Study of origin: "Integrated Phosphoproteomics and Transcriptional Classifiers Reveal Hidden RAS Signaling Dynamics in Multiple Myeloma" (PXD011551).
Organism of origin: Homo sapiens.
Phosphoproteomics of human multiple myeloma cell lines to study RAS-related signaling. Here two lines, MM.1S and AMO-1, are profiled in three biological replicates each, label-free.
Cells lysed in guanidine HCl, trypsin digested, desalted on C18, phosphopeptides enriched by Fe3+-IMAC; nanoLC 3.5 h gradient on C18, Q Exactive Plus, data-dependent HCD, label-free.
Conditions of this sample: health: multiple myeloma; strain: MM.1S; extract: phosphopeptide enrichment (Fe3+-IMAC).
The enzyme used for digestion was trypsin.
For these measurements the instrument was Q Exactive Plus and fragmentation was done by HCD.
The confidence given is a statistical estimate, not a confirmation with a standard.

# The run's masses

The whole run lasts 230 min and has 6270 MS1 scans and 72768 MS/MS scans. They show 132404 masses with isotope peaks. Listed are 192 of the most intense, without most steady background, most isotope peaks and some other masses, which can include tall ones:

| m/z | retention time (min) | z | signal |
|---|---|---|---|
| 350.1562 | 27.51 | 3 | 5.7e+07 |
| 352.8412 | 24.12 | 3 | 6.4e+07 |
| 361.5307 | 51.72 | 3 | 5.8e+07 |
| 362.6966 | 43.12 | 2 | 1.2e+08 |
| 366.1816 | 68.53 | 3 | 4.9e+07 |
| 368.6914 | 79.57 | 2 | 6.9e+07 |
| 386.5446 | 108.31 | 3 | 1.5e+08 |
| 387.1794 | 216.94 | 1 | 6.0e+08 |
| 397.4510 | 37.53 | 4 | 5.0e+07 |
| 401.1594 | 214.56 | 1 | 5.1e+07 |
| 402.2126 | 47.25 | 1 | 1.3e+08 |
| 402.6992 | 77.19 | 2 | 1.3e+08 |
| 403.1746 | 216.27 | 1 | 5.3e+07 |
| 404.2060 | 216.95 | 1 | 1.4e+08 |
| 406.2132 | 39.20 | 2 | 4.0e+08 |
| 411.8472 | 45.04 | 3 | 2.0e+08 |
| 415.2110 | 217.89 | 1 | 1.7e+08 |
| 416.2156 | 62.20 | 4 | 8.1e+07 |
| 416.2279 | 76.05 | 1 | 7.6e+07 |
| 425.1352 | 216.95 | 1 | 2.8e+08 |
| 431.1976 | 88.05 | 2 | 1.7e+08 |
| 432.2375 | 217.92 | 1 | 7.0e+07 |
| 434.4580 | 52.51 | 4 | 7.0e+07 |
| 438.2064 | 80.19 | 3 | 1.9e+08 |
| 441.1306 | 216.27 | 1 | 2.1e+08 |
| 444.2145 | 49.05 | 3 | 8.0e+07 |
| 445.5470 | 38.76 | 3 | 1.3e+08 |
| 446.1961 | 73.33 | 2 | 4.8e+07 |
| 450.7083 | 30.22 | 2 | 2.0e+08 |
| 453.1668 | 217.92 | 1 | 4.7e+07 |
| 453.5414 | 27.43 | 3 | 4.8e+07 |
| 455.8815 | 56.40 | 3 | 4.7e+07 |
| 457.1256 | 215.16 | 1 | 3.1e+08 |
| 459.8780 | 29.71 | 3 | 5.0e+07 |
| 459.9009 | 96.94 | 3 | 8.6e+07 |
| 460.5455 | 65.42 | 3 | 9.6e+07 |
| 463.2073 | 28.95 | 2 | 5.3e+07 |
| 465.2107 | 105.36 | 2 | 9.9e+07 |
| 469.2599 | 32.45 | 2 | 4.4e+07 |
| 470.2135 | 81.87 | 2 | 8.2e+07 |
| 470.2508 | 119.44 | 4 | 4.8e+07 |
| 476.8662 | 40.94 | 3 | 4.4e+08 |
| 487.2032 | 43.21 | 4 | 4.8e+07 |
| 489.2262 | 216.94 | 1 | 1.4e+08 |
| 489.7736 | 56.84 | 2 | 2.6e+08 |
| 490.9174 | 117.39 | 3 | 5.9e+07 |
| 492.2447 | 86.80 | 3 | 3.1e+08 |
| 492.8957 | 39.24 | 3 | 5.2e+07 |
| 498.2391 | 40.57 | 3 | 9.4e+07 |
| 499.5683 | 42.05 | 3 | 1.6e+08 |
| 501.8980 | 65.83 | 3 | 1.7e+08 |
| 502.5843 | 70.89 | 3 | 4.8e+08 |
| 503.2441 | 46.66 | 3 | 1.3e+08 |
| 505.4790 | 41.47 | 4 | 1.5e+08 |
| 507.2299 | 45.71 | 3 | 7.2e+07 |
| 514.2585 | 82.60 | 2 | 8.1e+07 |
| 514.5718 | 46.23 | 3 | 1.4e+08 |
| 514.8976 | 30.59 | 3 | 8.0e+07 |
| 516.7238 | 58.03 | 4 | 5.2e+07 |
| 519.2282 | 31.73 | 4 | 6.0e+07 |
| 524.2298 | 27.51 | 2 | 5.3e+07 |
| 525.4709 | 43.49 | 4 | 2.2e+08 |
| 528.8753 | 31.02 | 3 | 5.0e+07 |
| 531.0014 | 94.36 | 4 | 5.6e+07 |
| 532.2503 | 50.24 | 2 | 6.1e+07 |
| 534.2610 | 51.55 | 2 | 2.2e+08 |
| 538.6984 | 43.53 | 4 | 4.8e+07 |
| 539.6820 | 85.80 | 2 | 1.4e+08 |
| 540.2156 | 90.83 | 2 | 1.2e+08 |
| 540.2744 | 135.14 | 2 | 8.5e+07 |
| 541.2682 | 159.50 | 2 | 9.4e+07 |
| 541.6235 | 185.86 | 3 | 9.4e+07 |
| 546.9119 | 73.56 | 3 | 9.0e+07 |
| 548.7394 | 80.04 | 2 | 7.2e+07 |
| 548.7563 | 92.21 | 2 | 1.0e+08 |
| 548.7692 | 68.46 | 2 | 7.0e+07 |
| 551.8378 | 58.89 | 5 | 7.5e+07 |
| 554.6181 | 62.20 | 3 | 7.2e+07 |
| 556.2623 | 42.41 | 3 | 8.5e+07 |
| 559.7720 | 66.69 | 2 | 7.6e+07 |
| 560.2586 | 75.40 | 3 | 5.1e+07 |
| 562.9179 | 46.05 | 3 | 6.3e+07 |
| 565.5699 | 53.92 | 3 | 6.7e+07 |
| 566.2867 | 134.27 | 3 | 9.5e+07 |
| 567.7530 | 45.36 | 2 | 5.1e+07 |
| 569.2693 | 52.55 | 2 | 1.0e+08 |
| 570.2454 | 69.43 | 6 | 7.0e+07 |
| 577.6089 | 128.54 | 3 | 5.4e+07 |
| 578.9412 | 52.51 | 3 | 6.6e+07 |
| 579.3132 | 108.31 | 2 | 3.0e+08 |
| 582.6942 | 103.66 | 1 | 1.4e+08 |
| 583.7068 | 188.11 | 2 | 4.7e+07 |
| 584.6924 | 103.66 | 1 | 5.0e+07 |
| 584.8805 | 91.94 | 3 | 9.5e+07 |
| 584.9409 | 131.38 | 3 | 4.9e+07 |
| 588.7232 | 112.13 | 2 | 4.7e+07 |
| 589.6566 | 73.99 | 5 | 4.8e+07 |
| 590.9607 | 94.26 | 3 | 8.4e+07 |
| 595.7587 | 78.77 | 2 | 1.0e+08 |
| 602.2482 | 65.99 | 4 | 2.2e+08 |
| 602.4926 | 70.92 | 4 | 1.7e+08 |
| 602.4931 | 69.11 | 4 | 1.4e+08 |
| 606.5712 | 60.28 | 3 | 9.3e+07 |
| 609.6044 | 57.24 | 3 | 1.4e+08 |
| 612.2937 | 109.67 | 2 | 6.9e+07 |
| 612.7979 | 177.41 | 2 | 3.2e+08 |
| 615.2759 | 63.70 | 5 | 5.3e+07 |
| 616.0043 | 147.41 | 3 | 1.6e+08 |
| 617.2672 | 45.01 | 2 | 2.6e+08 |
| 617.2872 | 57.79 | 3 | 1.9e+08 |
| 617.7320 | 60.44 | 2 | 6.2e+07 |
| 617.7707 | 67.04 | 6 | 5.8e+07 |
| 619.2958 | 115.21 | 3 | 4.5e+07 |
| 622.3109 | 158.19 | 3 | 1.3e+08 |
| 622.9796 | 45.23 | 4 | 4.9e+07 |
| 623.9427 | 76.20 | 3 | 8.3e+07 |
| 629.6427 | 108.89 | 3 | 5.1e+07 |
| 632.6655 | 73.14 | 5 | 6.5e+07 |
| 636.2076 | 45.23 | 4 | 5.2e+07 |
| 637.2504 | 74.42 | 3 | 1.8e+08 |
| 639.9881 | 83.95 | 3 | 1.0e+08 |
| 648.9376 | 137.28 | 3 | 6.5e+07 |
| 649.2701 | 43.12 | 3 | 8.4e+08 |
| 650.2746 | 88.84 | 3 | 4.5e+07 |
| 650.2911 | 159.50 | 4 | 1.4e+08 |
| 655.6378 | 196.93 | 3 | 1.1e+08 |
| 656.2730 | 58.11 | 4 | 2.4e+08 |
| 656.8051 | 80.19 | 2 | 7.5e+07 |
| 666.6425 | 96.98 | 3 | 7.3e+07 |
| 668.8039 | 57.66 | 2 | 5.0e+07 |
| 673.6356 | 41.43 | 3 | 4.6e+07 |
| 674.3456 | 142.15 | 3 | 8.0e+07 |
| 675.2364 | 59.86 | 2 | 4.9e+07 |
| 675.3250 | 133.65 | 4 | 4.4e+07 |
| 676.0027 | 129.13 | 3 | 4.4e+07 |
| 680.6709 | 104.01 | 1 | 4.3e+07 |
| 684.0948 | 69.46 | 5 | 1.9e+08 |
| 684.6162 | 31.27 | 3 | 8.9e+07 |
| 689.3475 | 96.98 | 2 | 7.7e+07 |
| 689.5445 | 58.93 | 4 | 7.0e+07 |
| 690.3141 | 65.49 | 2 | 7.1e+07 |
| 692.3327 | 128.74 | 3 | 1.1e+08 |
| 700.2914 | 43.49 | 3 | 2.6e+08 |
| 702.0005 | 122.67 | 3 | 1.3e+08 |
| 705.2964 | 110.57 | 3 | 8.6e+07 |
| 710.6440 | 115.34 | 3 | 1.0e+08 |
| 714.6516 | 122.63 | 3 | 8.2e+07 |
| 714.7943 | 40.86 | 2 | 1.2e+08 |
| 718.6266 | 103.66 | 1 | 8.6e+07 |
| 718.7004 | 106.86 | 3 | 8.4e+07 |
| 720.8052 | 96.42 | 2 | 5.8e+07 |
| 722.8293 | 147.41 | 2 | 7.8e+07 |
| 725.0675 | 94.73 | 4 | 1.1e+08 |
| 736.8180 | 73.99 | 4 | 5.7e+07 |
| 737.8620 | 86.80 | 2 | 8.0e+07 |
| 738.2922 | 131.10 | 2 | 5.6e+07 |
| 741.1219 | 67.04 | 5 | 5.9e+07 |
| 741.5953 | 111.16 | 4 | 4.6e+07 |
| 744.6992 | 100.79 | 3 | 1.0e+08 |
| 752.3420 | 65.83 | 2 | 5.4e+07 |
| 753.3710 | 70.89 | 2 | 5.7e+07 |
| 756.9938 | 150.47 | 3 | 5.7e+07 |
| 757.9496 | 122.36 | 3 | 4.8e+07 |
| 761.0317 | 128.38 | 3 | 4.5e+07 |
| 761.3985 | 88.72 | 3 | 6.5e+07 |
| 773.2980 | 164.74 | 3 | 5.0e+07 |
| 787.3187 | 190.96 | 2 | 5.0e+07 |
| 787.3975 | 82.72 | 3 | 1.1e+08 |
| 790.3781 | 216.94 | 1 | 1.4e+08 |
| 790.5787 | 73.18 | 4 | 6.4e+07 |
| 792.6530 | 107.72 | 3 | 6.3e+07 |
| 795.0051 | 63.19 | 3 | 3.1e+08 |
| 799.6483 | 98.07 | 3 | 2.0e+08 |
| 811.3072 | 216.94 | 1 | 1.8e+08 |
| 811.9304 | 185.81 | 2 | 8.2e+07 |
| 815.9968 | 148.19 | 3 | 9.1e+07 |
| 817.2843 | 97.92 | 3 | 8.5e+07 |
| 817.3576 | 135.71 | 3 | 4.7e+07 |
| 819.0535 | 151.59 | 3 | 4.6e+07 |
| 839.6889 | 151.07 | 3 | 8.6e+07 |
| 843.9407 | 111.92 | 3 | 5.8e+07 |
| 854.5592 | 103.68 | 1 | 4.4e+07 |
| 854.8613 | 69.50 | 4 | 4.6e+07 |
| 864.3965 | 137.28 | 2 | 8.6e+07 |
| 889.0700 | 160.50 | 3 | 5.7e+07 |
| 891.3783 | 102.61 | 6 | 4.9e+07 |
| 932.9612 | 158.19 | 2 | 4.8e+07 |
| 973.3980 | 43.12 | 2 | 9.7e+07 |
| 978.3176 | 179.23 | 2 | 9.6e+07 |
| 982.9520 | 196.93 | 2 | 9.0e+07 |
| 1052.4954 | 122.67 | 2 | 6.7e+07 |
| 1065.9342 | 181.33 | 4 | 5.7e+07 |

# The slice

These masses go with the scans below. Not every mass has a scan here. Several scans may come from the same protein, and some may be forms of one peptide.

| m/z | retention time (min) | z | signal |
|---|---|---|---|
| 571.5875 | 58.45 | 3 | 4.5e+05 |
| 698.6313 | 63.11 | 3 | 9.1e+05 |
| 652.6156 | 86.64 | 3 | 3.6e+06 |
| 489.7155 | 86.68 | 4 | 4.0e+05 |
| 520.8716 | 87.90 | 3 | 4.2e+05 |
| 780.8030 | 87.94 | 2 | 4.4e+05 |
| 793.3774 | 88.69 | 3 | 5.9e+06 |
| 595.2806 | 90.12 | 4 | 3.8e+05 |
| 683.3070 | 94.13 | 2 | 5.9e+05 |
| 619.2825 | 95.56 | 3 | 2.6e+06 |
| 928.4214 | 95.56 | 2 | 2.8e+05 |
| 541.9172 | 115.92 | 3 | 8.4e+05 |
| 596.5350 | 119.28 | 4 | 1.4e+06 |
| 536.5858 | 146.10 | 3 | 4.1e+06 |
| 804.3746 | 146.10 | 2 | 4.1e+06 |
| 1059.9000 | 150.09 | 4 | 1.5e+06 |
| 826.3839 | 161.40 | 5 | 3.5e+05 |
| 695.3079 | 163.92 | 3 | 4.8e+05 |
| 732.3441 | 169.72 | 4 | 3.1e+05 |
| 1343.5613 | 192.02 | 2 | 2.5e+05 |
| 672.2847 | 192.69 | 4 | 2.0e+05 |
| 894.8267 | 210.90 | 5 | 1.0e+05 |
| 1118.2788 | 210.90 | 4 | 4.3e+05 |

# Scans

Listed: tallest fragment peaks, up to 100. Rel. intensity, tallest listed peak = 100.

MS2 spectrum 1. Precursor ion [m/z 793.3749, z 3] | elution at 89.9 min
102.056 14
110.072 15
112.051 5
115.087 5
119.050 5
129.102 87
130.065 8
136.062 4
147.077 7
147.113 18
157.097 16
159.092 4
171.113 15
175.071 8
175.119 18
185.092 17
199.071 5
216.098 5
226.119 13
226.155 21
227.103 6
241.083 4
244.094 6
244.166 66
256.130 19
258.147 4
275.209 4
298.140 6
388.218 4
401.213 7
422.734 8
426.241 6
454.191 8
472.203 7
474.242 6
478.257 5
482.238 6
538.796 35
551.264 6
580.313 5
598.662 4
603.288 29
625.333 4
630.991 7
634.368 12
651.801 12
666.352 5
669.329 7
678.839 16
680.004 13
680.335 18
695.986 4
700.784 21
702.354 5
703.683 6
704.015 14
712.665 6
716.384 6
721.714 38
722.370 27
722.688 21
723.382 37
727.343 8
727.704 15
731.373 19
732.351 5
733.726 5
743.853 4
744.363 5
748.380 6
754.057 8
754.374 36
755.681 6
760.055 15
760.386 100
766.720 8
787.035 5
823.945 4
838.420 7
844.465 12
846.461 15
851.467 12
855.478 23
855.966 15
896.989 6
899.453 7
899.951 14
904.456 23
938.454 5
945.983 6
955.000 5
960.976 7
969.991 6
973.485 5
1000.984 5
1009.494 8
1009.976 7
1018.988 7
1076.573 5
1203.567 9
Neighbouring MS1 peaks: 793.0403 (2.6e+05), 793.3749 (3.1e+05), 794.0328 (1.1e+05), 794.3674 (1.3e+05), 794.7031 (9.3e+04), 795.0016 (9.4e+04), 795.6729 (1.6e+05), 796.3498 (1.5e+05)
Peak identities:
110.072  immonium H
129.102  y1-H2O
147.077  a2
147.113  y1
175.071  b2
226.155  y2-H2O
244.166  y2
256.130  b3-H2O
426.241  y8^2
472.203  b5-H3PO4
538.796  y10^2
580.313  y11-H3PO4^2
666.352  y6
723.382  y7
760.386  precursor-H3PO4^3
787.035  precursor-H2O^3
851.467  y8
855.478  y16-H3PO4^2
904.456  y16^2
945.983  y17-H3PO4^2
1076.573  y10
Call: SSVDT(+79.97)PPRLST(+79.97)PQKGPSTHPK via the M+1 peak
Conf.: probable
Next best: SSVDT(+79.97)PPRLS(+79.97)TPQKGPSTHPK via the M+1 peak (outside chance)
Protein: Male-specific lethal 1 homolog (MSL1, Q68DK7)

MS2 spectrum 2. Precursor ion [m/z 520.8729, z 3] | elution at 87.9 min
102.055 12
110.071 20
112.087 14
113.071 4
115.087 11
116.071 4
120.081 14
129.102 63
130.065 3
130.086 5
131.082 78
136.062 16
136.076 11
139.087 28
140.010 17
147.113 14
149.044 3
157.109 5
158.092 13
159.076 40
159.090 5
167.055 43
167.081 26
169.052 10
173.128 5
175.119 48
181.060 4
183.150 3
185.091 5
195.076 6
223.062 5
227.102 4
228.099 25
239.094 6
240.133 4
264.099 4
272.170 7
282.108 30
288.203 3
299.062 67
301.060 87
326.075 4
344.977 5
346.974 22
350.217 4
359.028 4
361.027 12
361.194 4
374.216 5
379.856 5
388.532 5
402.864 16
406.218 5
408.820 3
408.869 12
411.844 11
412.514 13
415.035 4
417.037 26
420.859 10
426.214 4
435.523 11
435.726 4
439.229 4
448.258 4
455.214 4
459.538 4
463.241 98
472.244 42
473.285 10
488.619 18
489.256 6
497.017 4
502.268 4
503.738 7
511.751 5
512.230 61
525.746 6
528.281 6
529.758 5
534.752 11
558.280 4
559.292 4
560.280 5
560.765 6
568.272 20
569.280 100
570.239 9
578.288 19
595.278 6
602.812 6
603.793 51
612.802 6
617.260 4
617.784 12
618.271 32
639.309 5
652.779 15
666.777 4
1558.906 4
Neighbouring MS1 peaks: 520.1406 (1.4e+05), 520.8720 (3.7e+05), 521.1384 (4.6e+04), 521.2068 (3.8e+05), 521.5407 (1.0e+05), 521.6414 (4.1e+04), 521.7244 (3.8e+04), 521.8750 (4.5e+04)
Peak identities:
112.087  immonium R-NH3
131.082  a2
157.109  y1-H2O
158.092  y1-NH3
159.076  b2
159.090  immonium W
175.119  y1
228.099  b3-H3PO4
326.075  b3
361.194  y2
406.218  y7-H3PO4^2
412.514  y11^3
463.241  y9-H3PO4^2
489.256  y4
512.230  y9^2
558.280  y5-H3PO4
569.280  y11-H3PO4^2
618.271  y11^2
652.779  y12-H3PO4^2
Call: SAS(+79.97)PDGGPRS(+79.97)AGWR
Conf.: secure
Protein: GRB10-interacting GYF protein 1 (GIGYF1, O75420)

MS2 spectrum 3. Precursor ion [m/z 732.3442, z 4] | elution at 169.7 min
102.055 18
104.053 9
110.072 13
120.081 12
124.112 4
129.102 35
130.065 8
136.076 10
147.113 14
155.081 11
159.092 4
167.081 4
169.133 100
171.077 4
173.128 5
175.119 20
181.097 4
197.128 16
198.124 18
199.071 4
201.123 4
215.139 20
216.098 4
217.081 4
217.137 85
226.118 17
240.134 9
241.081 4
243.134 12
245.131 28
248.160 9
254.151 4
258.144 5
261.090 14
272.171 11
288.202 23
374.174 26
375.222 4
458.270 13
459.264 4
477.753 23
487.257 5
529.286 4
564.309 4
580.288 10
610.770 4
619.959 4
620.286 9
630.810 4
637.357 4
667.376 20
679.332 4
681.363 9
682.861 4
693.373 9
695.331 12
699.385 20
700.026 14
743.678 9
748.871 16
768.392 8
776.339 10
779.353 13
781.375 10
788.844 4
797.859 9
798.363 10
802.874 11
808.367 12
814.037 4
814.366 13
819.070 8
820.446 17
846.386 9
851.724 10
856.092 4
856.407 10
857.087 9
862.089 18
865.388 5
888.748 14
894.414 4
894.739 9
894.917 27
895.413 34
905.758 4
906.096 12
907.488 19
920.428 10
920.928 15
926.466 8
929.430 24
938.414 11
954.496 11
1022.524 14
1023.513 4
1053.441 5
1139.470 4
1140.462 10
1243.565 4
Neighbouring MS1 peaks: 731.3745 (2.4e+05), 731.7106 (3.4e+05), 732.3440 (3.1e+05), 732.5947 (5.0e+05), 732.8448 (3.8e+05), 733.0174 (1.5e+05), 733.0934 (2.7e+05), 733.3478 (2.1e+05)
Peak identities:
102.055  immonium E
104.053  immonium M
110.072  immonium H
120.081  immonium F
129.102  y1-H2O
147.113  y1
217.137  a2
245.131  b2
374.174  b3
459.264  a4
477.753  b8-NH3^2
487.257  b4
580.288  y9^2
630.810  y10^2
695.331  y11^2
776.339  y19^3
802.874  y13^2
814.037  y20^3
820.446  y6
846.386  y14^2
851.724  y21^3
894.739  y22^3
894.917  y15^2
895.413  y15^2+i
907.488  y7
929.430  y16-H3PO4^2
938.414  y23^3
954.496  b8-NH3
1243.565  y10-NH3
Call: LMELLNEKS(+79.97)PSSQETHDSPFC(+57.02)LRK
Conf.: secure
Protein: DEP domain-containing mTOR-interacting protein (DEPTOR, Q8TB45)

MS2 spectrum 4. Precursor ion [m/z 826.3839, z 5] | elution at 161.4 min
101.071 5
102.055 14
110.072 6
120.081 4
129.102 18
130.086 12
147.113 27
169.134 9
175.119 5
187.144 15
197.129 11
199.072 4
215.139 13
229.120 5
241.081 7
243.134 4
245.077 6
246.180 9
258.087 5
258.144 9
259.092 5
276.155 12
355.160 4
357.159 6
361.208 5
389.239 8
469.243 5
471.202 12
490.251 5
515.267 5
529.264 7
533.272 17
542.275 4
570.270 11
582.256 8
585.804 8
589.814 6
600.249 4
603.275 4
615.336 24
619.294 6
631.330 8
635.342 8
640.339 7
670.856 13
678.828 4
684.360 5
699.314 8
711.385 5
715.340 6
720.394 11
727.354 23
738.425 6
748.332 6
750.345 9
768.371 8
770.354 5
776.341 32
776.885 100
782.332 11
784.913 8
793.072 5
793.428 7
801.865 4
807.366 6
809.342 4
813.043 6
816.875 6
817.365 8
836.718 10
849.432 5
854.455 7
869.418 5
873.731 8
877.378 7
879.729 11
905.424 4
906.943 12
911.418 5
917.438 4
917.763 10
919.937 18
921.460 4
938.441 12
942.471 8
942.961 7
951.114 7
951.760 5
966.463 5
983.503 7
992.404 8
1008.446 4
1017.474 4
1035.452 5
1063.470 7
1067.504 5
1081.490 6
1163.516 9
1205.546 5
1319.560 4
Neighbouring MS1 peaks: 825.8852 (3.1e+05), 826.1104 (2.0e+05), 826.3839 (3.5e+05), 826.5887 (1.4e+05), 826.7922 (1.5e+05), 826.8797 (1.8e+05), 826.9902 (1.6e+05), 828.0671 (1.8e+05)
Peak identities:
101.071  immonium Q
102.055  immonium E
110.072  immonium H
120.081  immonium F
129.102  y1-H2O
130.086  y1-NH3
147.113  y1
229.120  b2
258.144  y2-NH3
355.160  PEQ internal
469.243  b9-H3PO4^2
533.272  b10-H3PO4^2
582.256  b10^2
589.814  b11-H3PO4^2
640.339  b12-H3PO4^2
711.385  b7-H3PO4
715.340  y12^2
750.345  y13-NH3^2
801.865  b14-NH3^2
807.366  y14^2
809.342  b7
813.043  y23^3
836.718  y24^3
879.729  y25^3
911.418  y17-NH3^2
917.438  y26^3
919.937  y17^2
951.114  y27^3
966.463  y8
1008.446  y19-NH3^2
1035.452  b9
1067.504  y9
1081.490  y20^2
1163.516  b10
Call: VERLS(+79.97)SGPEQITLEASSTEGHPGAPSPQHTDQTEAFQK via the M+1 peak
Conf.: uncertain
Next best: VERLSS(+79.97)GPEQITLEASSTEGHPGAPSPQHTDQTEAFQK via the M+1 peak (outside chance)
Protein: Pyridoxal-dependent decarboxylase domain-containing protein 1 (PDXDC1, Q6P996)

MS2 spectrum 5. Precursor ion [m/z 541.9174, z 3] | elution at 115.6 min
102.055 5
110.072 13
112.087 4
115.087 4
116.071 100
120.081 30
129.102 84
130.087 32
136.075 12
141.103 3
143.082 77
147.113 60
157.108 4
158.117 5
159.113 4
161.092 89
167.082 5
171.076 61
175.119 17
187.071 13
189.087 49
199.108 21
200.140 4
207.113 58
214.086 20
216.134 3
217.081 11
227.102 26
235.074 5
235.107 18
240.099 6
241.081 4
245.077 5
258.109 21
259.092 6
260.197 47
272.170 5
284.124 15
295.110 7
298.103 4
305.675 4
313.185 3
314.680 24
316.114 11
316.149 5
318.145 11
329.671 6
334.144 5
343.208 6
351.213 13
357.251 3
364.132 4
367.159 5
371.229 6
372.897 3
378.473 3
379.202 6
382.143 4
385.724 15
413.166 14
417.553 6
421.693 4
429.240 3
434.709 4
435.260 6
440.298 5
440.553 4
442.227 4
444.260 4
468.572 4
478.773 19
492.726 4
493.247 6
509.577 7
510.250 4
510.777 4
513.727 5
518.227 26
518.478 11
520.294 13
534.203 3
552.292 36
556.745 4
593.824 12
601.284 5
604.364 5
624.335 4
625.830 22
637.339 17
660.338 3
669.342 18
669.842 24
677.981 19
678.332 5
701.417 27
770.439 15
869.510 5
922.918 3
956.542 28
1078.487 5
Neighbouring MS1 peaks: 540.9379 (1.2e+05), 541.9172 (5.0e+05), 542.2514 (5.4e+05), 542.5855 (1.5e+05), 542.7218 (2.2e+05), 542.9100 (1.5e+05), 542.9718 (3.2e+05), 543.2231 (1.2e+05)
Peak identities:
102.055  immonium E
120.081  immonium F
129.102  y1-H2O
130.087  y1-NH3
147.113  y1
161.092  a2
171.076  b2-H2O
189.087  b2
207.113  SF-CO internal
216.134  SK internal
235.074  M(+15.99)S internal
235.107  SF internal
258.109  b3-H2O
260.197  y2
295.110  FM(+15.99) internal
313.185  PSK internal
334.144  M(+15.99)SV internal
351.213  y6^2
364.132  SFM(+15.99)-H2O internal
371.229  y3-H2O
382.143  SFM(+15.99) internal
385.724  y7-H3PO4^2
434.709  y7^2
435.260  y8-H3PO4^2
442.227  PSKE internal
478.773  y9-H3PO4^2
552.292  y10-H3PO4^2
601.284  y10^2
604.364  y5
625.830  y11-H3PO4^2
669.342  y12-H3PO4^2
669.842  y12-H3PO4^2+i
701.417  y6
770.439  y7-H3PO4
869.510  y8-H3PO4
956.542  y9-H3PO4
Call: STSFM(+15.99)SVS(+79.97)PSKEIK
Conf.: secure
Protein: DEP domain-containing mTOR-interacting protein (DEPTOR, Q8TB45)

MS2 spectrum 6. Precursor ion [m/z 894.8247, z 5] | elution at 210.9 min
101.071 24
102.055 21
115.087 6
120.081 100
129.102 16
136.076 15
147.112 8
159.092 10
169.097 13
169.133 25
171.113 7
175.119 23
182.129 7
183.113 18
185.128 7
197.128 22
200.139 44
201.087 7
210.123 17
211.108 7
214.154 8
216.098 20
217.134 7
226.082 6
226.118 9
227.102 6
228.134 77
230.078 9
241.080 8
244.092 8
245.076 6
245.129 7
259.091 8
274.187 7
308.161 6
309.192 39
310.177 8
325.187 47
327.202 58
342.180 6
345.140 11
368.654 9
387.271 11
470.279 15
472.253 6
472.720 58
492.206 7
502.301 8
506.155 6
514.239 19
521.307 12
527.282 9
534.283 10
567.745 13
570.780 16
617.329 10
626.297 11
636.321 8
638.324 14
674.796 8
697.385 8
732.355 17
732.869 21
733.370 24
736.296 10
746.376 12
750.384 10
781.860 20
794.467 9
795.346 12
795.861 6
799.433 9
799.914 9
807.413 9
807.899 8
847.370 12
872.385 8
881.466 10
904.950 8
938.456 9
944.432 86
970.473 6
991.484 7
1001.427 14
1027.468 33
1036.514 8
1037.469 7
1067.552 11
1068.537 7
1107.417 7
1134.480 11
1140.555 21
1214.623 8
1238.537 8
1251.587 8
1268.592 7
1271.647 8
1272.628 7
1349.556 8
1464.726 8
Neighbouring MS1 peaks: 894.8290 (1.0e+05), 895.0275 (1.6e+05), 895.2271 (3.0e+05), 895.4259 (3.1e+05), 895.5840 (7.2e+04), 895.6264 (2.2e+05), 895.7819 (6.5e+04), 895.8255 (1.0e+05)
Peak identities:
101.071  a1
102.055  immonium E
120.081  immonium F
169.133  VP-CO internal
171.113  GL internal
175.119  y1
197.128  VP internal
200.139  a2
210.123  b2-H2O
211.108  b2-NH3
216.098  SQ internal
217.134  PF-CO internal
226.082  NE-H2O internal
227.102  EP internal
228.134  b2
230.078  DN internal
244.092  NE internal
245.129  PF internal
274.187  y2
309.192  b3-H2O
310.177  b3-NH3
325.187  PNI internal
327.202  b3
342.180  PPF internal
345.140  TNE internal
387.271  y3
470.279  PPFK internal
472.720  y8^2
492.206  FTNE internal
502.301  y4
514.239  y9-H3PO4^2
521.307  b5
570.780  y10-H3PO4^2
617.329  y5
674.796  y11-H2O^2
697.385  b13^2
732.355  y6
732.869  y13-H3PO4^2
733.370  y13-H3PO4^2+i
781.860  y13^2
799.433  b15^2
847.370  y7
904.950  b17-NH3^2
944.432  y8
1027.468  y17^2
1107.417  y9-H2O
1140.555  y10-H3PO4
1238.537  y10
1268.592  y11-H3PO4
1349.556  y11-NH3
1464.726  y13-H3PO4
Call: QVVPPFKPNISGEFGLDNFDSQFTNEPVQLT(+79.97)PDDDDIVR
Conf.: probable
Protein: Protein kinase C iota type (PRKCI, P41743)

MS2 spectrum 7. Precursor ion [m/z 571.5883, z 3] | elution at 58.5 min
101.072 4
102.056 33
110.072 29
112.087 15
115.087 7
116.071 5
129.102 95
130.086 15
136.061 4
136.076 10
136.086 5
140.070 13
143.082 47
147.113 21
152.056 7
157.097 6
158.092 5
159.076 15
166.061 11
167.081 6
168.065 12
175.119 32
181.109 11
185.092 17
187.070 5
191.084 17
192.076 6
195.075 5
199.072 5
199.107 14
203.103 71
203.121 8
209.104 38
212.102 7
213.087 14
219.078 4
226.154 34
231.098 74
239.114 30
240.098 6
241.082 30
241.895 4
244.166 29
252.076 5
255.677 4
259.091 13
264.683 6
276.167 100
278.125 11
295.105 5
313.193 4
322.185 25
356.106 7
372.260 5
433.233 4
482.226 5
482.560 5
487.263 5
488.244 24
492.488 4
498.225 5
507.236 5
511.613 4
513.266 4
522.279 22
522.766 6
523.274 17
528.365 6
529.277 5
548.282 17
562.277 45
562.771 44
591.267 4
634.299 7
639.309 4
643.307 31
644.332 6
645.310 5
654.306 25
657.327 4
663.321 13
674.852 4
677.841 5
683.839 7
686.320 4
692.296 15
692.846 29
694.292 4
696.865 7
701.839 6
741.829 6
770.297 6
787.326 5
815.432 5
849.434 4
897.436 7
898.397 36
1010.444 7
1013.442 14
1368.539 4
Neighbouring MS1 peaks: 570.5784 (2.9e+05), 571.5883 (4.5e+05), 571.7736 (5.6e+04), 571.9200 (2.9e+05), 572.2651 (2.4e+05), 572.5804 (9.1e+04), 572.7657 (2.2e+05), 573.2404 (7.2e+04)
Peak identities:
102.056  immonium E
112.087  immonium R-NH3
158.092  y1-NH3
175.119  y1
203.103  a2
213.087  b2-H2O
231.098  b2
276.167  y2
488.244  y4
498.225  y8^2
643.307  y12-H3PO4^2
692.296  y12^2
692.846  y13-H3PO4^2
741.829  y13^2
897.436  y8-H3PO4
Call: TEVSETARPSS(+79.97)PDTR
Conf.: favoured
Next best: TEVSETARPS(+79.97)SPDTR (outside chance); TEVS(+79.97)ETARPSSPDTR (outside chance)
Protein: Zinc finger BED domain-containing protein 4 (ZBED4, O75132)

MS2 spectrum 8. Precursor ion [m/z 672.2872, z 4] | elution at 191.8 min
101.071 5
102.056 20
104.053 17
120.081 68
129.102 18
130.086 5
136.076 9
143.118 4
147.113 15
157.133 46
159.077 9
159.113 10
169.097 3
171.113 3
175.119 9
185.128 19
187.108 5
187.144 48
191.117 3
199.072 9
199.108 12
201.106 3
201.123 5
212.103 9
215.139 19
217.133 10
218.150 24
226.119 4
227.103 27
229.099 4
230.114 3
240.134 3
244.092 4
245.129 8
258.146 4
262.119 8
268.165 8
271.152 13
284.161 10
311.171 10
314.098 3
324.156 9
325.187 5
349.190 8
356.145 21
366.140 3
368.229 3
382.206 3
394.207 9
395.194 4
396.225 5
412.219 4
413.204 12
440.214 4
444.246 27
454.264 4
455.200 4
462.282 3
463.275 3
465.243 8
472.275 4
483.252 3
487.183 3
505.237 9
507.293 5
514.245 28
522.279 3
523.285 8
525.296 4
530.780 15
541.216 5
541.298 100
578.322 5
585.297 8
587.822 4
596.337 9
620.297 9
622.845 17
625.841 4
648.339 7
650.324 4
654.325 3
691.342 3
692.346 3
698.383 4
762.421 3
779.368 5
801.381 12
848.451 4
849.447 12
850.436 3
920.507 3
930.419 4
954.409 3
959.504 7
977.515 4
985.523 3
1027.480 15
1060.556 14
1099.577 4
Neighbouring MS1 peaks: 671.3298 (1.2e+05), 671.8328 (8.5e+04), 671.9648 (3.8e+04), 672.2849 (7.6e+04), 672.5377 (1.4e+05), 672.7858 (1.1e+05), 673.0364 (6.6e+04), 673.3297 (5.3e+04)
Peak identities:
102.056  immonium E
104.053  immonium M
120.081  immonium F
129.102  y1-H2O
130.086  y1-NH3
143.118  VA-CO internal
147.113  y1
171.113  VA internal
187.144  a2
199.108  EP-CO internal
201.106  MP-CO internal
201.123  y2-NH3
215.139  b2
218.150  y2
227.103  EP internal
229.099  MP internal
244.092  NE internal
262.119  FN internal
271.152  y5^2
284.161  b3-H3PO4
324.156  PPE internal
356.145  EPE internal
395.194  PPEA internal
444.246  y4
454.264  b5-H3PO4
487.183  PEEM internal
505.237  y9-H2O^2
514.245  y9^2
523.285  y5-H2O
541.298  y5
596.337  b7-H3PO4
654.325  y6-H2O
801.381  y7
930.419  y8
1027.480  y9
Call: TLS(+79.97)VAAAFNEDEDSEPEEMPPEAK
Conf.: uncertain
Next best: TLSVAAAFNEDEDS(+79.97)EPEEMPPEAK (outside chance)
Protein: PEST proteolytic signal-containing nuclear protein (PCNP, Q8WW12)

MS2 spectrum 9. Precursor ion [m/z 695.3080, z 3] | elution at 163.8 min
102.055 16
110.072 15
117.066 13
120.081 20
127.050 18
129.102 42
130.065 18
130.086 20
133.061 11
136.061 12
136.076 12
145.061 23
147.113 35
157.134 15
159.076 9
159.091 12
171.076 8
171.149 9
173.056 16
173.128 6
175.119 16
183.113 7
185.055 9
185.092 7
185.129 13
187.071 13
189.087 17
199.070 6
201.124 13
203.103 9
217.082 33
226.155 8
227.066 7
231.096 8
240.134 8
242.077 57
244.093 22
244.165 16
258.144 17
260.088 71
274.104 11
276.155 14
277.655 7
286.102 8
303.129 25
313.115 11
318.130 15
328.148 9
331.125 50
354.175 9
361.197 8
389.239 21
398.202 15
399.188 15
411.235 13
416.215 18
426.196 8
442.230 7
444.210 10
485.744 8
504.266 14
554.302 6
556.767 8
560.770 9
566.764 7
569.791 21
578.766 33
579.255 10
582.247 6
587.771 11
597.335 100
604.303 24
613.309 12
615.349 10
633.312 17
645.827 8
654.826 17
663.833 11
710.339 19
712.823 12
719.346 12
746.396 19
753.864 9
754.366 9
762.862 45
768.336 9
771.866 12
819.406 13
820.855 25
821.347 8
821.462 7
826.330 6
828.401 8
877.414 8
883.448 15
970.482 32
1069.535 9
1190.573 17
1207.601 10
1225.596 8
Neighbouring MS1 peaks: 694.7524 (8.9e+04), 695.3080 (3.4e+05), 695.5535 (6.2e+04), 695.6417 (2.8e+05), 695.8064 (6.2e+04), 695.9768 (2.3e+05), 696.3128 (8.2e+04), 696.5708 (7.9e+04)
Peak identities:
102.055  immonium E
110.072  immonium H
117.066  a2
127.050  b2-H2O
129.102  y1-H2O
130.086  y1-NH3
145.061  b2
147.113  y1
242.077  b3-H2O
258.144  y2-H2O
260.088  b3
274.104  SDA internal
276.155  y2
303.129  a4
313.115  b4-H2O
318.130  SET internal
331.125  b4
389.239  y3
416.215  a5
426.196  b5-H2O
442.230  y7^2
444.210  b5
485.744  y8^2
504.266  y4
569.791  y10-H3PO4^2
613.309  y11-H3PO4^2
633.312  y5
663.833  y12-H3PO4^2
712.823  y12^2
746.396  y6
768.336  y13-H2O^2
771.866  y14-H3PO4^2
820.855  y14^2
828.401  y15-H3PO4^2
883.448  y7
970.482  y8
1225.596  y11-H3PO4
Call: GSDALSETSS(+79.97)VSHIEDLEK
Conf.: probable
Next best: GSDALSETS(+79.97)SVSHIEDLEK (outside chance)
Protein: Pyridoxal-dependent decarboxylase domain-containing protein 1 (PDXDC1, Q6P996)

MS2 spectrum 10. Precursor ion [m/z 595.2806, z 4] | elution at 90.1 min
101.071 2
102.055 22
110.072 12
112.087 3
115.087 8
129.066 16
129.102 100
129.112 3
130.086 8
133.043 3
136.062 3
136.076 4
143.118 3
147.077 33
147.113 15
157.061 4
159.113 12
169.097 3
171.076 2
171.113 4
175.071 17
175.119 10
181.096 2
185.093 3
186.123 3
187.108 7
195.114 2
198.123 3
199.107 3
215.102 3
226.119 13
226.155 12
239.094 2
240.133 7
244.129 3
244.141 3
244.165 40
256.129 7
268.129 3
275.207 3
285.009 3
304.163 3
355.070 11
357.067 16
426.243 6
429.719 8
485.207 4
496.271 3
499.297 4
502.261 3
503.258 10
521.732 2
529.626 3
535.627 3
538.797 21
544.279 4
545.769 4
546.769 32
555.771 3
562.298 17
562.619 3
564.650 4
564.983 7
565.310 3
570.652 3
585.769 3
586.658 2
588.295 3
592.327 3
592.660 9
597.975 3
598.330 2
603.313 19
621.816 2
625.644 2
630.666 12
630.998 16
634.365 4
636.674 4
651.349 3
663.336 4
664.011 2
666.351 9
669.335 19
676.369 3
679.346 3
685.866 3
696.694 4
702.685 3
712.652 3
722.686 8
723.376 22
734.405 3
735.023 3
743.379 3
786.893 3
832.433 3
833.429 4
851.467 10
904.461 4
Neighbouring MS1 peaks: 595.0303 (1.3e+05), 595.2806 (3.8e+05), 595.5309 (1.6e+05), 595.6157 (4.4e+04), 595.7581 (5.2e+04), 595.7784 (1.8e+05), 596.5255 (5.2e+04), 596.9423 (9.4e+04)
Peak identities:
101.071  immonium Q
110.072  immonium H
112.087  immonium R-NH3
129.102  y1-H2O
129.112  immonium R
130.086  y1-NH3
147.077  a2
147.113  y1
157.061  b2-H2O
175.071  b2
226.155  y2-H2O
244.165  y2
256.129  b3-H2O
426.243  y8^2
538.797  y10^2
603.313  y16^3
666.351  y6
723.376  y7
735.023  y19^3
851.467  y8
904.461  y16^2
Call: SSVDT(+79.97)PPRLST(+79.97)PQKGPSTHPK via the M+1 peak
Conf.: uncertain
Next best: SSVDT(+79.97)PPRLS(+79.97)TPQKGPSTHPK via the M+1 peak (outside chance)
Protein: Male-specific lethal 1 homolog (MSL1, Q68DK7), if the peptide is right

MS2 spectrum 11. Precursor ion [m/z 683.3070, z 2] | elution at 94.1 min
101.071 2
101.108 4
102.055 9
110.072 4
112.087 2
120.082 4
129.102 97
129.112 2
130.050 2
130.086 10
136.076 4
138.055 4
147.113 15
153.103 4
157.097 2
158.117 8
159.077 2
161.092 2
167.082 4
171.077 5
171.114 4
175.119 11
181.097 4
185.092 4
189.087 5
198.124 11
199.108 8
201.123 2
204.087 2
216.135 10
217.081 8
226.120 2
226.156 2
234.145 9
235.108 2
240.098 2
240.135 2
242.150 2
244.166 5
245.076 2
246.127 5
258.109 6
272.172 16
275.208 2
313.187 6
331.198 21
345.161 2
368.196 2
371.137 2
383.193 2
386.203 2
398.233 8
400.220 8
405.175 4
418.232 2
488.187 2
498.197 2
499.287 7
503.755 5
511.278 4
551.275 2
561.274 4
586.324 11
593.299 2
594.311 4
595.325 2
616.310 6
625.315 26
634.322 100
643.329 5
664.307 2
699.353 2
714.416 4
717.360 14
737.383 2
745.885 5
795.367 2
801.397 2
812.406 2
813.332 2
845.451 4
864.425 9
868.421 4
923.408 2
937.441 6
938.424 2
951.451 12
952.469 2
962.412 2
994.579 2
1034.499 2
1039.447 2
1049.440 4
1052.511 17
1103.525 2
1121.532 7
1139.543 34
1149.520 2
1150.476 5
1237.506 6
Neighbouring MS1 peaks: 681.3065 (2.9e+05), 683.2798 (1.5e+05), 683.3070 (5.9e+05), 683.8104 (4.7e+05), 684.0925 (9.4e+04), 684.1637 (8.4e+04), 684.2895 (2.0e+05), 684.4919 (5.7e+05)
Peak identities:
101.108  a1
120.082  immonium F
129.102  y1-H2O
130.086  y1-NH3
147.113  y1
157.097  PS-CO internal
161.092  ST-CO internal
167.082  PS-H2O internal
171.077  ST-H2O internal
185.092  PS internal
189.087  ST internal
198.124  b2-H2O
199.108  b2-NH3
216.135  b2
234.145  y2
235.108  SF internal
313.187  y3-H2O
331.198  y3
386.203  b4-H2O
400.220  y4-H3PO4
498.197  y4
499.287  y5-H3PO4
561.274  b11-H3PO4^2
586.324  y6-H3PO4
634.322  precursor-H3PO4^2
664.307  b6-H2O
717.360  y7-H3PO4
864.425  y8-H3PO4
868.421  b8
937.441  b9-H3PO4
951.451  y9-H3PO4
962.412  y8
1034.499  b10-H3PO4
1049.440  y9
1052.511  y10-H3PO4
1121.532  b11-H3PO4
1139.543  y11-H3PO4
1150.476  y10
1237.506  y11
Call: KSTSFMSVS(+79.97)PSK
Conf.: probable
Protein: DEP domain-containing mTOR-interacting protein (DEPTOR, Q8TB45)

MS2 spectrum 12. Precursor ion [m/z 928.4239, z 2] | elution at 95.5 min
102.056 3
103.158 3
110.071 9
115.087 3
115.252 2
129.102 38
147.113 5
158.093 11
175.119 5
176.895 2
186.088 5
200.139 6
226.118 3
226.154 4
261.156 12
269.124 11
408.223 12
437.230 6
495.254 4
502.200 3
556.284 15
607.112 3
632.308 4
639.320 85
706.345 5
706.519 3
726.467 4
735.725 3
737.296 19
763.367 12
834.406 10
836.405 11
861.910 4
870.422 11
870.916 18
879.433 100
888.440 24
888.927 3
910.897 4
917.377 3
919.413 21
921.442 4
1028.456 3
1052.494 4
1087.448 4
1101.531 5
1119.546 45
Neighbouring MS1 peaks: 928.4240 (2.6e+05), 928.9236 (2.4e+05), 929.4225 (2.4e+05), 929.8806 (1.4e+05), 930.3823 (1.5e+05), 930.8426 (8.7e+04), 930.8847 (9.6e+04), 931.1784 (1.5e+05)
Peak identities:
129.102  y1-H2O
147.113  y1
200.139  a2
226.118  AGP internal
261.156  y2
269.124  GPN internal
408.223  y3
495.254  y4
556.284  b5
632.308  b13-H3PO4^2
639.320  b6-H3PO4
706.345  y6
737.296  b6
763.367  y7
834.406  y8
879.433  precursor-H3PO4^2
917.377  b8-H2O
919.413  precursor-H2O^2
921.442  y9
1052.494  b11-H3PO4
1101.531  y11-H2O
1119.546  y11
Call: NIGRDT(+79.97)PTSAGPNSFNK
Conf.: secure
Protein: PEST proteolytic signal-containing nuclear protein (PCNP, Q8WW12)

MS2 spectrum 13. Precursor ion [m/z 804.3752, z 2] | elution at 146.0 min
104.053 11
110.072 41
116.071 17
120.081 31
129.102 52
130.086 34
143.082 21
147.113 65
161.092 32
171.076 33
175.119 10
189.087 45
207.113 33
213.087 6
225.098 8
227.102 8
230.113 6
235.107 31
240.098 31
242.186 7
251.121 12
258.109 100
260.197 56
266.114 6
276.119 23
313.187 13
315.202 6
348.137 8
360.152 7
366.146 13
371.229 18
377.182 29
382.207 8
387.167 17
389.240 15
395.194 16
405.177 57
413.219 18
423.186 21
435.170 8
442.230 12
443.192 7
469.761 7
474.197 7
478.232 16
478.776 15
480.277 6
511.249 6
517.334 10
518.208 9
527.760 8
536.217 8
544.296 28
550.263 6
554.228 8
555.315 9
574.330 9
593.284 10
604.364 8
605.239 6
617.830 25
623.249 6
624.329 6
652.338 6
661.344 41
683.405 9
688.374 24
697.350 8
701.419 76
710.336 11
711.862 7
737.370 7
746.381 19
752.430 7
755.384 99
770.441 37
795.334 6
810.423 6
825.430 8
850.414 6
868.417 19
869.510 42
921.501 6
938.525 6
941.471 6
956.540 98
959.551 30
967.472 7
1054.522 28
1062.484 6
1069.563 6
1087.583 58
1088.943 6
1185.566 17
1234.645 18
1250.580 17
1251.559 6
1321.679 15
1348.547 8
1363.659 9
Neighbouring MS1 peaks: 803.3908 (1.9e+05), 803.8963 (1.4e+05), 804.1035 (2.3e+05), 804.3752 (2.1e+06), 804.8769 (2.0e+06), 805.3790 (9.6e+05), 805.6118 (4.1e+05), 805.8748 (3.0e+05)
Compared with scan 5, this peptide measures about 15.99 Da lighter. Shared peaks include scan 5's b2, y1, y2, y5 and y6. Moved by the same mass, divided by the ion's charge: scan 5's y10^2 to 593.284.
Peak identities:
104.053  immonium M
120.081  immonium F
129.102  y1-H2O
130.086  y1-NH3
147.113  y1
161.092  a2
171.076  b2-H2O
189.087  b2
207.113  SF-CO internal
235.107  SF internal
242.186  y2-H2O
258.109  b3-H2O
260.197  y2
276.119  b3
313.187  PSK internal
348.137  SFM-H2O internal
366.146  SFM internal
371.229  y3-H2O
389.240  y3
395.194  a4
405.177  b4-H2O
423.186  b4
442.230  PSKE internal
478.776  y9-H3PO4^2
517.334  y4
527.760  y9^2
536.217  b5-H2O
544.296  y10-H3PO4^2
554.228  b5
555.315  PSKEI internal
593.284  y10^2
604.364  y5
617.830  y11-H3PO4^2
623.249  b6-H2O
661.344  y12-H3PO4^2
683.405  y6-H2O
701.419  y6
710.336  y12^2
711.862  y13-H3PO4^2
755.384  precursor-H3PO4^2
770.441  y7-H3PO4
850.414  y7-H2O
868.417  y7
869.510  y8-H3PO4
956.540  y9-H3PO4
1054.522  y9
1087.583  y10-H3PO4
1185.566  y10
1234.645  y11-H3PO4
1250.580  b12-H3PO4
1321.679  y12-H3PO4
1348.547  b12
1363.659  b13-H3PO4
Call: STSFMSVS(+79.97)PSKEIK
Conf.: secure
Protein: DEP domain-containing mTOR-interacting protein (DEPTOR, Q8TB45)

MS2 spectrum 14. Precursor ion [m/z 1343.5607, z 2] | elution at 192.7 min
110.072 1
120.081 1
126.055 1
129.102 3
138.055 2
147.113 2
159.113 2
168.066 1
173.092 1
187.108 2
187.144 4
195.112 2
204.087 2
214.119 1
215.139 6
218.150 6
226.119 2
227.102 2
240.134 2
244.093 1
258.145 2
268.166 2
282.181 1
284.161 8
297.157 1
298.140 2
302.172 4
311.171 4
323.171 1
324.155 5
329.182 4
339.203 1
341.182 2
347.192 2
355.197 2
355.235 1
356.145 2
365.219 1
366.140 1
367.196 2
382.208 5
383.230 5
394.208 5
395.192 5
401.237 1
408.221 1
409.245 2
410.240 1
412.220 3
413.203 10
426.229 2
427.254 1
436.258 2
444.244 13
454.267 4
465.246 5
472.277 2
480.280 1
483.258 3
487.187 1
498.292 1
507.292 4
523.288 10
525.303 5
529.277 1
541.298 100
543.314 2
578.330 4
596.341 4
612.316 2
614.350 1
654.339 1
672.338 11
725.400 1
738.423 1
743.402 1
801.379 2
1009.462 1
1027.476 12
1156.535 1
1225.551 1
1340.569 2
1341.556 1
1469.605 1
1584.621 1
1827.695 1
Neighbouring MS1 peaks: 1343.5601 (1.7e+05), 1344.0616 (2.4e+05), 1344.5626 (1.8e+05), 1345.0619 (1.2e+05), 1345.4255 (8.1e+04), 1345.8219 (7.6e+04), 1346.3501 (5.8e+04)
Peak identities:
120.081  immonium F
129.102  y1-H2O
147.113  y1
159.113  SV-CO internal
187.108  SV internal
187.144  a2
195.112  PP internal
214.119  AAA internal
215.139  b2
218.150  y2
227.102  EP internal
240.134  SVA-H2O internal
244.093  NE internal
258.145  SVA internal
284.161  b3-H2O
298.140  PEA internal
302.172  b3
324.155  PPE internal
329.182  y3-H2O
347.192  y3
356.145  EPE internal
383.230  b4-H2O
395.192  PPEA internal
401.237  b4
444.244  y4
454.267  b5-H2O
472.277  b5
487.187  PEEM internal
523.288  y5-H2O
525.303  b6-H2O
541.298  y5
543.314  b6
596.341  b7-H2O
614.350  b7
672.338  y6
743.402  b8-H2O
801.379  y7
1009.462  y9-H2O
1027.476  y9
1225.551  y11-H3PO4
1340.569  y12-H3PO4
1469.605  y13-H3PO4
Call: TLSVAAAFNEDEDS(+79.97)EPEEMPPEAK
Conf.: secure
Protein: PEST proteolytic signal-containing nuclear protein (PCNP, Q8WW12)

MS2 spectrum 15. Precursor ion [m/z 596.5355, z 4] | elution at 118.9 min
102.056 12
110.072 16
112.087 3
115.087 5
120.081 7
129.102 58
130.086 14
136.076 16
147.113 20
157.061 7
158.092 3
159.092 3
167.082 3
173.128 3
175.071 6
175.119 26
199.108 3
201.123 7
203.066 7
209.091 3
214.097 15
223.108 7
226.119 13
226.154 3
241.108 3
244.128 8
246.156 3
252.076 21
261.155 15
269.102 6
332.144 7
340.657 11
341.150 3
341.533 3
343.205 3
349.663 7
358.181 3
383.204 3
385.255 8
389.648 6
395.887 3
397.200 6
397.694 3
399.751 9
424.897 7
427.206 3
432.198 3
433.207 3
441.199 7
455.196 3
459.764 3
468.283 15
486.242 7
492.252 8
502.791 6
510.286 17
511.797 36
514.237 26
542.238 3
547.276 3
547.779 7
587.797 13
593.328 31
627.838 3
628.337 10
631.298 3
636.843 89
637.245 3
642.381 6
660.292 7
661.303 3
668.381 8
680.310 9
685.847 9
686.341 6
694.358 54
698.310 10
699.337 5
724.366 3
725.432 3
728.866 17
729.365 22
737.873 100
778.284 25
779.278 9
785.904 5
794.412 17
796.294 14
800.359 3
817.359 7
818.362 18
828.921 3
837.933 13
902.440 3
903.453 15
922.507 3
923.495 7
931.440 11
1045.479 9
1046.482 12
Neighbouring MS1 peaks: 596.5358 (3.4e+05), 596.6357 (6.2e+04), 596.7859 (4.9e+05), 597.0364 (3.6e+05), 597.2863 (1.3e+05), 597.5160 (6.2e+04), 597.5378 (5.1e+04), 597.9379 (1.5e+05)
Peak identities:
110.072  immonium H
112.087  immonium R-NH3
136.076  immonium Y
158.092  y1-NH3
173.128  SL-CO internal
175.071  SD-CO internal
175.119  y1
201.123  SL internal
203.066  SD internal
223.108  b4^2
341.533  y9^3
343.205  y6^2
349.663  b7-H3PO4^2
358.181  b3
385.255  y3
389.648  b7-H2O^2
395.887  y10^3
399.751  y7^2
424.897  y11^3
427.206  b4-H2O
455.196  b8^2
459.764  y8-NH3^2
468.283  y8^2
492.252  y13^3
502.791  y9-H2O^2
511.797  y9^2
514.237  b5-H3PO4
593.328  y10^2
627.838  y11-H2O^2
628.337  y11-NH3^2
636.843  y11^2
668.381  y6-NH3
685.847  y12-NH3^2
694.358  y12^2
728.866  y13-H2O^2
729.365  y13-NH3^2
737.873  y13^2
778.284  b7-H2O
779.278  b7-NH3
785.904  y14-NH3^2
794.412  y14^2
796.294  b7
828.921  y15-H2O^2
837.933  y15^2
Call: NSRSS(+79.97)PSLSDSYSHLSGRPIR
Conf.: favoured
Next best: NSRS(+79.97)SPSLSDSYSHLSGRPIR (outside chance)
Protein: GRB10-interacting GYF protein 1 (GIGYF1, O75420)

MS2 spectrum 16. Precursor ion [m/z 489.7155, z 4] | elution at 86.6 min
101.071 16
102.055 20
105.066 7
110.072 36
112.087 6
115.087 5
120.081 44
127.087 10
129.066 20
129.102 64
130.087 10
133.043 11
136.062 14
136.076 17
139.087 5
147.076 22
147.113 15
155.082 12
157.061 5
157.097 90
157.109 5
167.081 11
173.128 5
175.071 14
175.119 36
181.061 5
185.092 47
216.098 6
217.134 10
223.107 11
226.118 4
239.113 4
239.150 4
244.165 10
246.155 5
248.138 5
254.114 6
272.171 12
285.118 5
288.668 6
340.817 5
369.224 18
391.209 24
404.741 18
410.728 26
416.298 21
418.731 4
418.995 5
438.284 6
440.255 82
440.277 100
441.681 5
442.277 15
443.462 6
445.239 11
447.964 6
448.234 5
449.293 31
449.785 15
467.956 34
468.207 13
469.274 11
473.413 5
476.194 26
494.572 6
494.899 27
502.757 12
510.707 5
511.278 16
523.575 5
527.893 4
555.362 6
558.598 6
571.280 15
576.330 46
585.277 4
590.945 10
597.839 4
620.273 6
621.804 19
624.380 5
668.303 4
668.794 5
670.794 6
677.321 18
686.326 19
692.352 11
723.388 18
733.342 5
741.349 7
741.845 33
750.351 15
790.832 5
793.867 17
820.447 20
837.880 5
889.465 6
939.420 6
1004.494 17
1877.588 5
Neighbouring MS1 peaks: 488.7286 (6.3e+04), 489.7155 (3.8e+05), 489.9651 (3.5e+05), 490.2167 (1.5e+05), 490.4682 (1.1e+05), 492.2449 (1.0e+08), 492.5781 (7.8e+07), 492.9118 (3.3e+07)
Peak identities:
101.071  immonium Q
102.055  immonium E
110.072  immonium H
112.087  immonium R-NH3
120.081  immonium F
129.102  y1-H2O
130.087  y1-NH3
133.043  immonium C(cam)
147.113  y1
157.097  a2
167.081  b2-H2O
185.092  b2
254.114  b3-H2O
288.668  y4^2
410.728  y6^2
416.298  y3
445.239  y7-H3PO4^2
467.956  y15^4
468.207  y15^4+i
476.194  b9-H2O^2
502.757  y8-H3PO4^2
571.280  y9-H3PO4^2
576.330  y4
620.273  y9^2
621.804  y10-H3PO4^2
670.794  y10^2
686.326  y11-H3PO4^2
750.351  y12-H3PO4^2
790.832  y12-NH3^2
793.867  y13-H3PO4^2
820.447  y6
889.465  y7-H3PO4
1004.494  y8-H3PO4
Call: SPSSQETHDS(+79.97)PFC(+57.02)LRK
Conf.: secure
Protein: DEP domain-containing mTOR-interacting protein (DEPTOR, Q8TB45)

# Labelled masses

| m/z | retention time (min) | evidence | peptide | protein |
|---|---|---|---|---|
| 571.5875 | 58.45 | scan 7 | TEVSETARPSS(+79.97)PDTR (site uncertain) | ZBED4 |
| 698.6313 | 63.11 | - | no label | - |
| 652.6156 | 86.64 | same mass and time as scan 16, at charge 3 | SPSSQETHDS(+79.97)PFC(+57.02)LRK | DEPTOR |
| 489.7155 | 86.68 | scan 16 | SPSSQETHDS(+79.97)PFC(+57.02)LRK | DEPTOR |
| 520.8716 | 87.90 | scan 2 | SAS(+79.97)PDGGPRS(+79.97)AGWR | GIGYF1 |
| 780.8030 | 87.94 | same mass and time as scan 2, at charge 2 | SAS(+79.97)PDGGPRS(+79.97)AGWR | GIGYF1 |
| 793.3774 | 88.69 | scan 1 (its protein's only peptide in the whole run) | SSVDT(+79.97)PPRLST(+79.97)PQKGPSTHPK via the M+1 peak (site uncertain) | MSL1 (rests on one peptide) |
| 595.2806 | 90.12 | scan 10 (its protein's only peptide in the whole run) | SSVDT(+79.97)PPRLST(+79.97)PQKGPSTHPK via the M+1 peak (uncertain) | MSL1, if the peptide is right (rests on one peptide) |
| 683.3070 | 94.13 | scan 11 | KSTSFMSVS(+79.97)PSK | DEPTOR |
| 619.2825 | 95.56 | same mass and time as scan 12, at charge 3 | NIGRDT(+79.97)PTSAGPNSFNK | PCNP |
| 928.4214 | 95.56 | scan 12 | NIGRDT(+79.97)PTSAGPNSFNK | PCNP |
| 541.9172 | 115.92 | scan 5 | STSFM(+15.99)SVS(+79.97)PSKEIK | DEPTOR |
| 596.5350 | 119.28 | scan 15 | NSRSS(+79.97)PSLSDSYSHLSGRPIR (site uncertain) | GIGYF1 |
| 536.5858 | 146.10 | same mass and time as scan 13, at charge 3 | STSFMSVS(+79.97)PSKEIK | DEPTOR |
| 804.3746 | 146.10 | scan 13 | STSFMSVS(+79.97)PSKEIK | DEPTOR |
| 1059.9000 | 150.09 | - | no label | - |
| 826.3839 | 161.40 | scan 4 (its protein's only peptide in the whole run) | VERLS(+79.97)SGPEQITLEASSTEGHPGAPSPQHTDQTEAFQK via the M+1 peak (site uncertain) | PDXDC1 (rests on one peptide) |
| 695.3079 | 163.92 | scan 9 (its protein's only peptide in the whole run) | GSDALSETSS(+79.97)VSHIEDLEK (site uncertain) | PDXDC1 (rests on one peptide) |
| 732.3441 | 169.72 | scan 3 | LMELLNEKS(+79.97)PSSQETHDSPFC(+57.02)LRK | DEPTOR |
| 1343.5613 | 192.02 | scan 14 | TLSVAAAFNEDEDS(+79.97)EPEEMPPEAK | PCNP |
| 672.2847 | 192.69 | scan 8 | TLS(+79.97)VAAAFNEDEDSEPEEMPPEAK (site uncertain) | PCNP |
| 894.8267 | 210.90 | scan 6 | QVVPPFKPNISGEFGLDNFDSQFTNEPVQLT(+79.97)PDDDDIVR | PRKCI |
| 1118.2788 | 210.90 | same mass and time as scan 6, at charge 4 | QVVPPFKPNISGEFGLDNFDSQFTNEPVQLT(+79.97)PDDDDIVR | PRKCI |

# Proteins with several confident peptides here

- Scans 2 and 15: 2 peptides of GRB10-interacting GYF protein 1 (GIGYF1, O75420). These scans cover residues 228-241 and 859-879 of its 1035 residues.
- Scans 3, 5, 11, 13 and 16: 4 peptides of DEP domain-containing mTOR-interacting protein (DEPTOR, Q8TB45). These scans cover residues 227-250 and 257-271 of its 409 residues.
- Scans 4 and 9: 2 peptides of Pyridoxal-dependent decarboxylase domain-containing protein 1 (PDXDC1, Q6P996). These scans cover residues 713-769 of its 788 residues.
- Scans 8, 12 and 14: 2 peptides of PEST proteolytic signal-containing nuclear protein (PCNP, Q8WW12). These scans cover residues 106-129 and 134-150 of its 178 residues.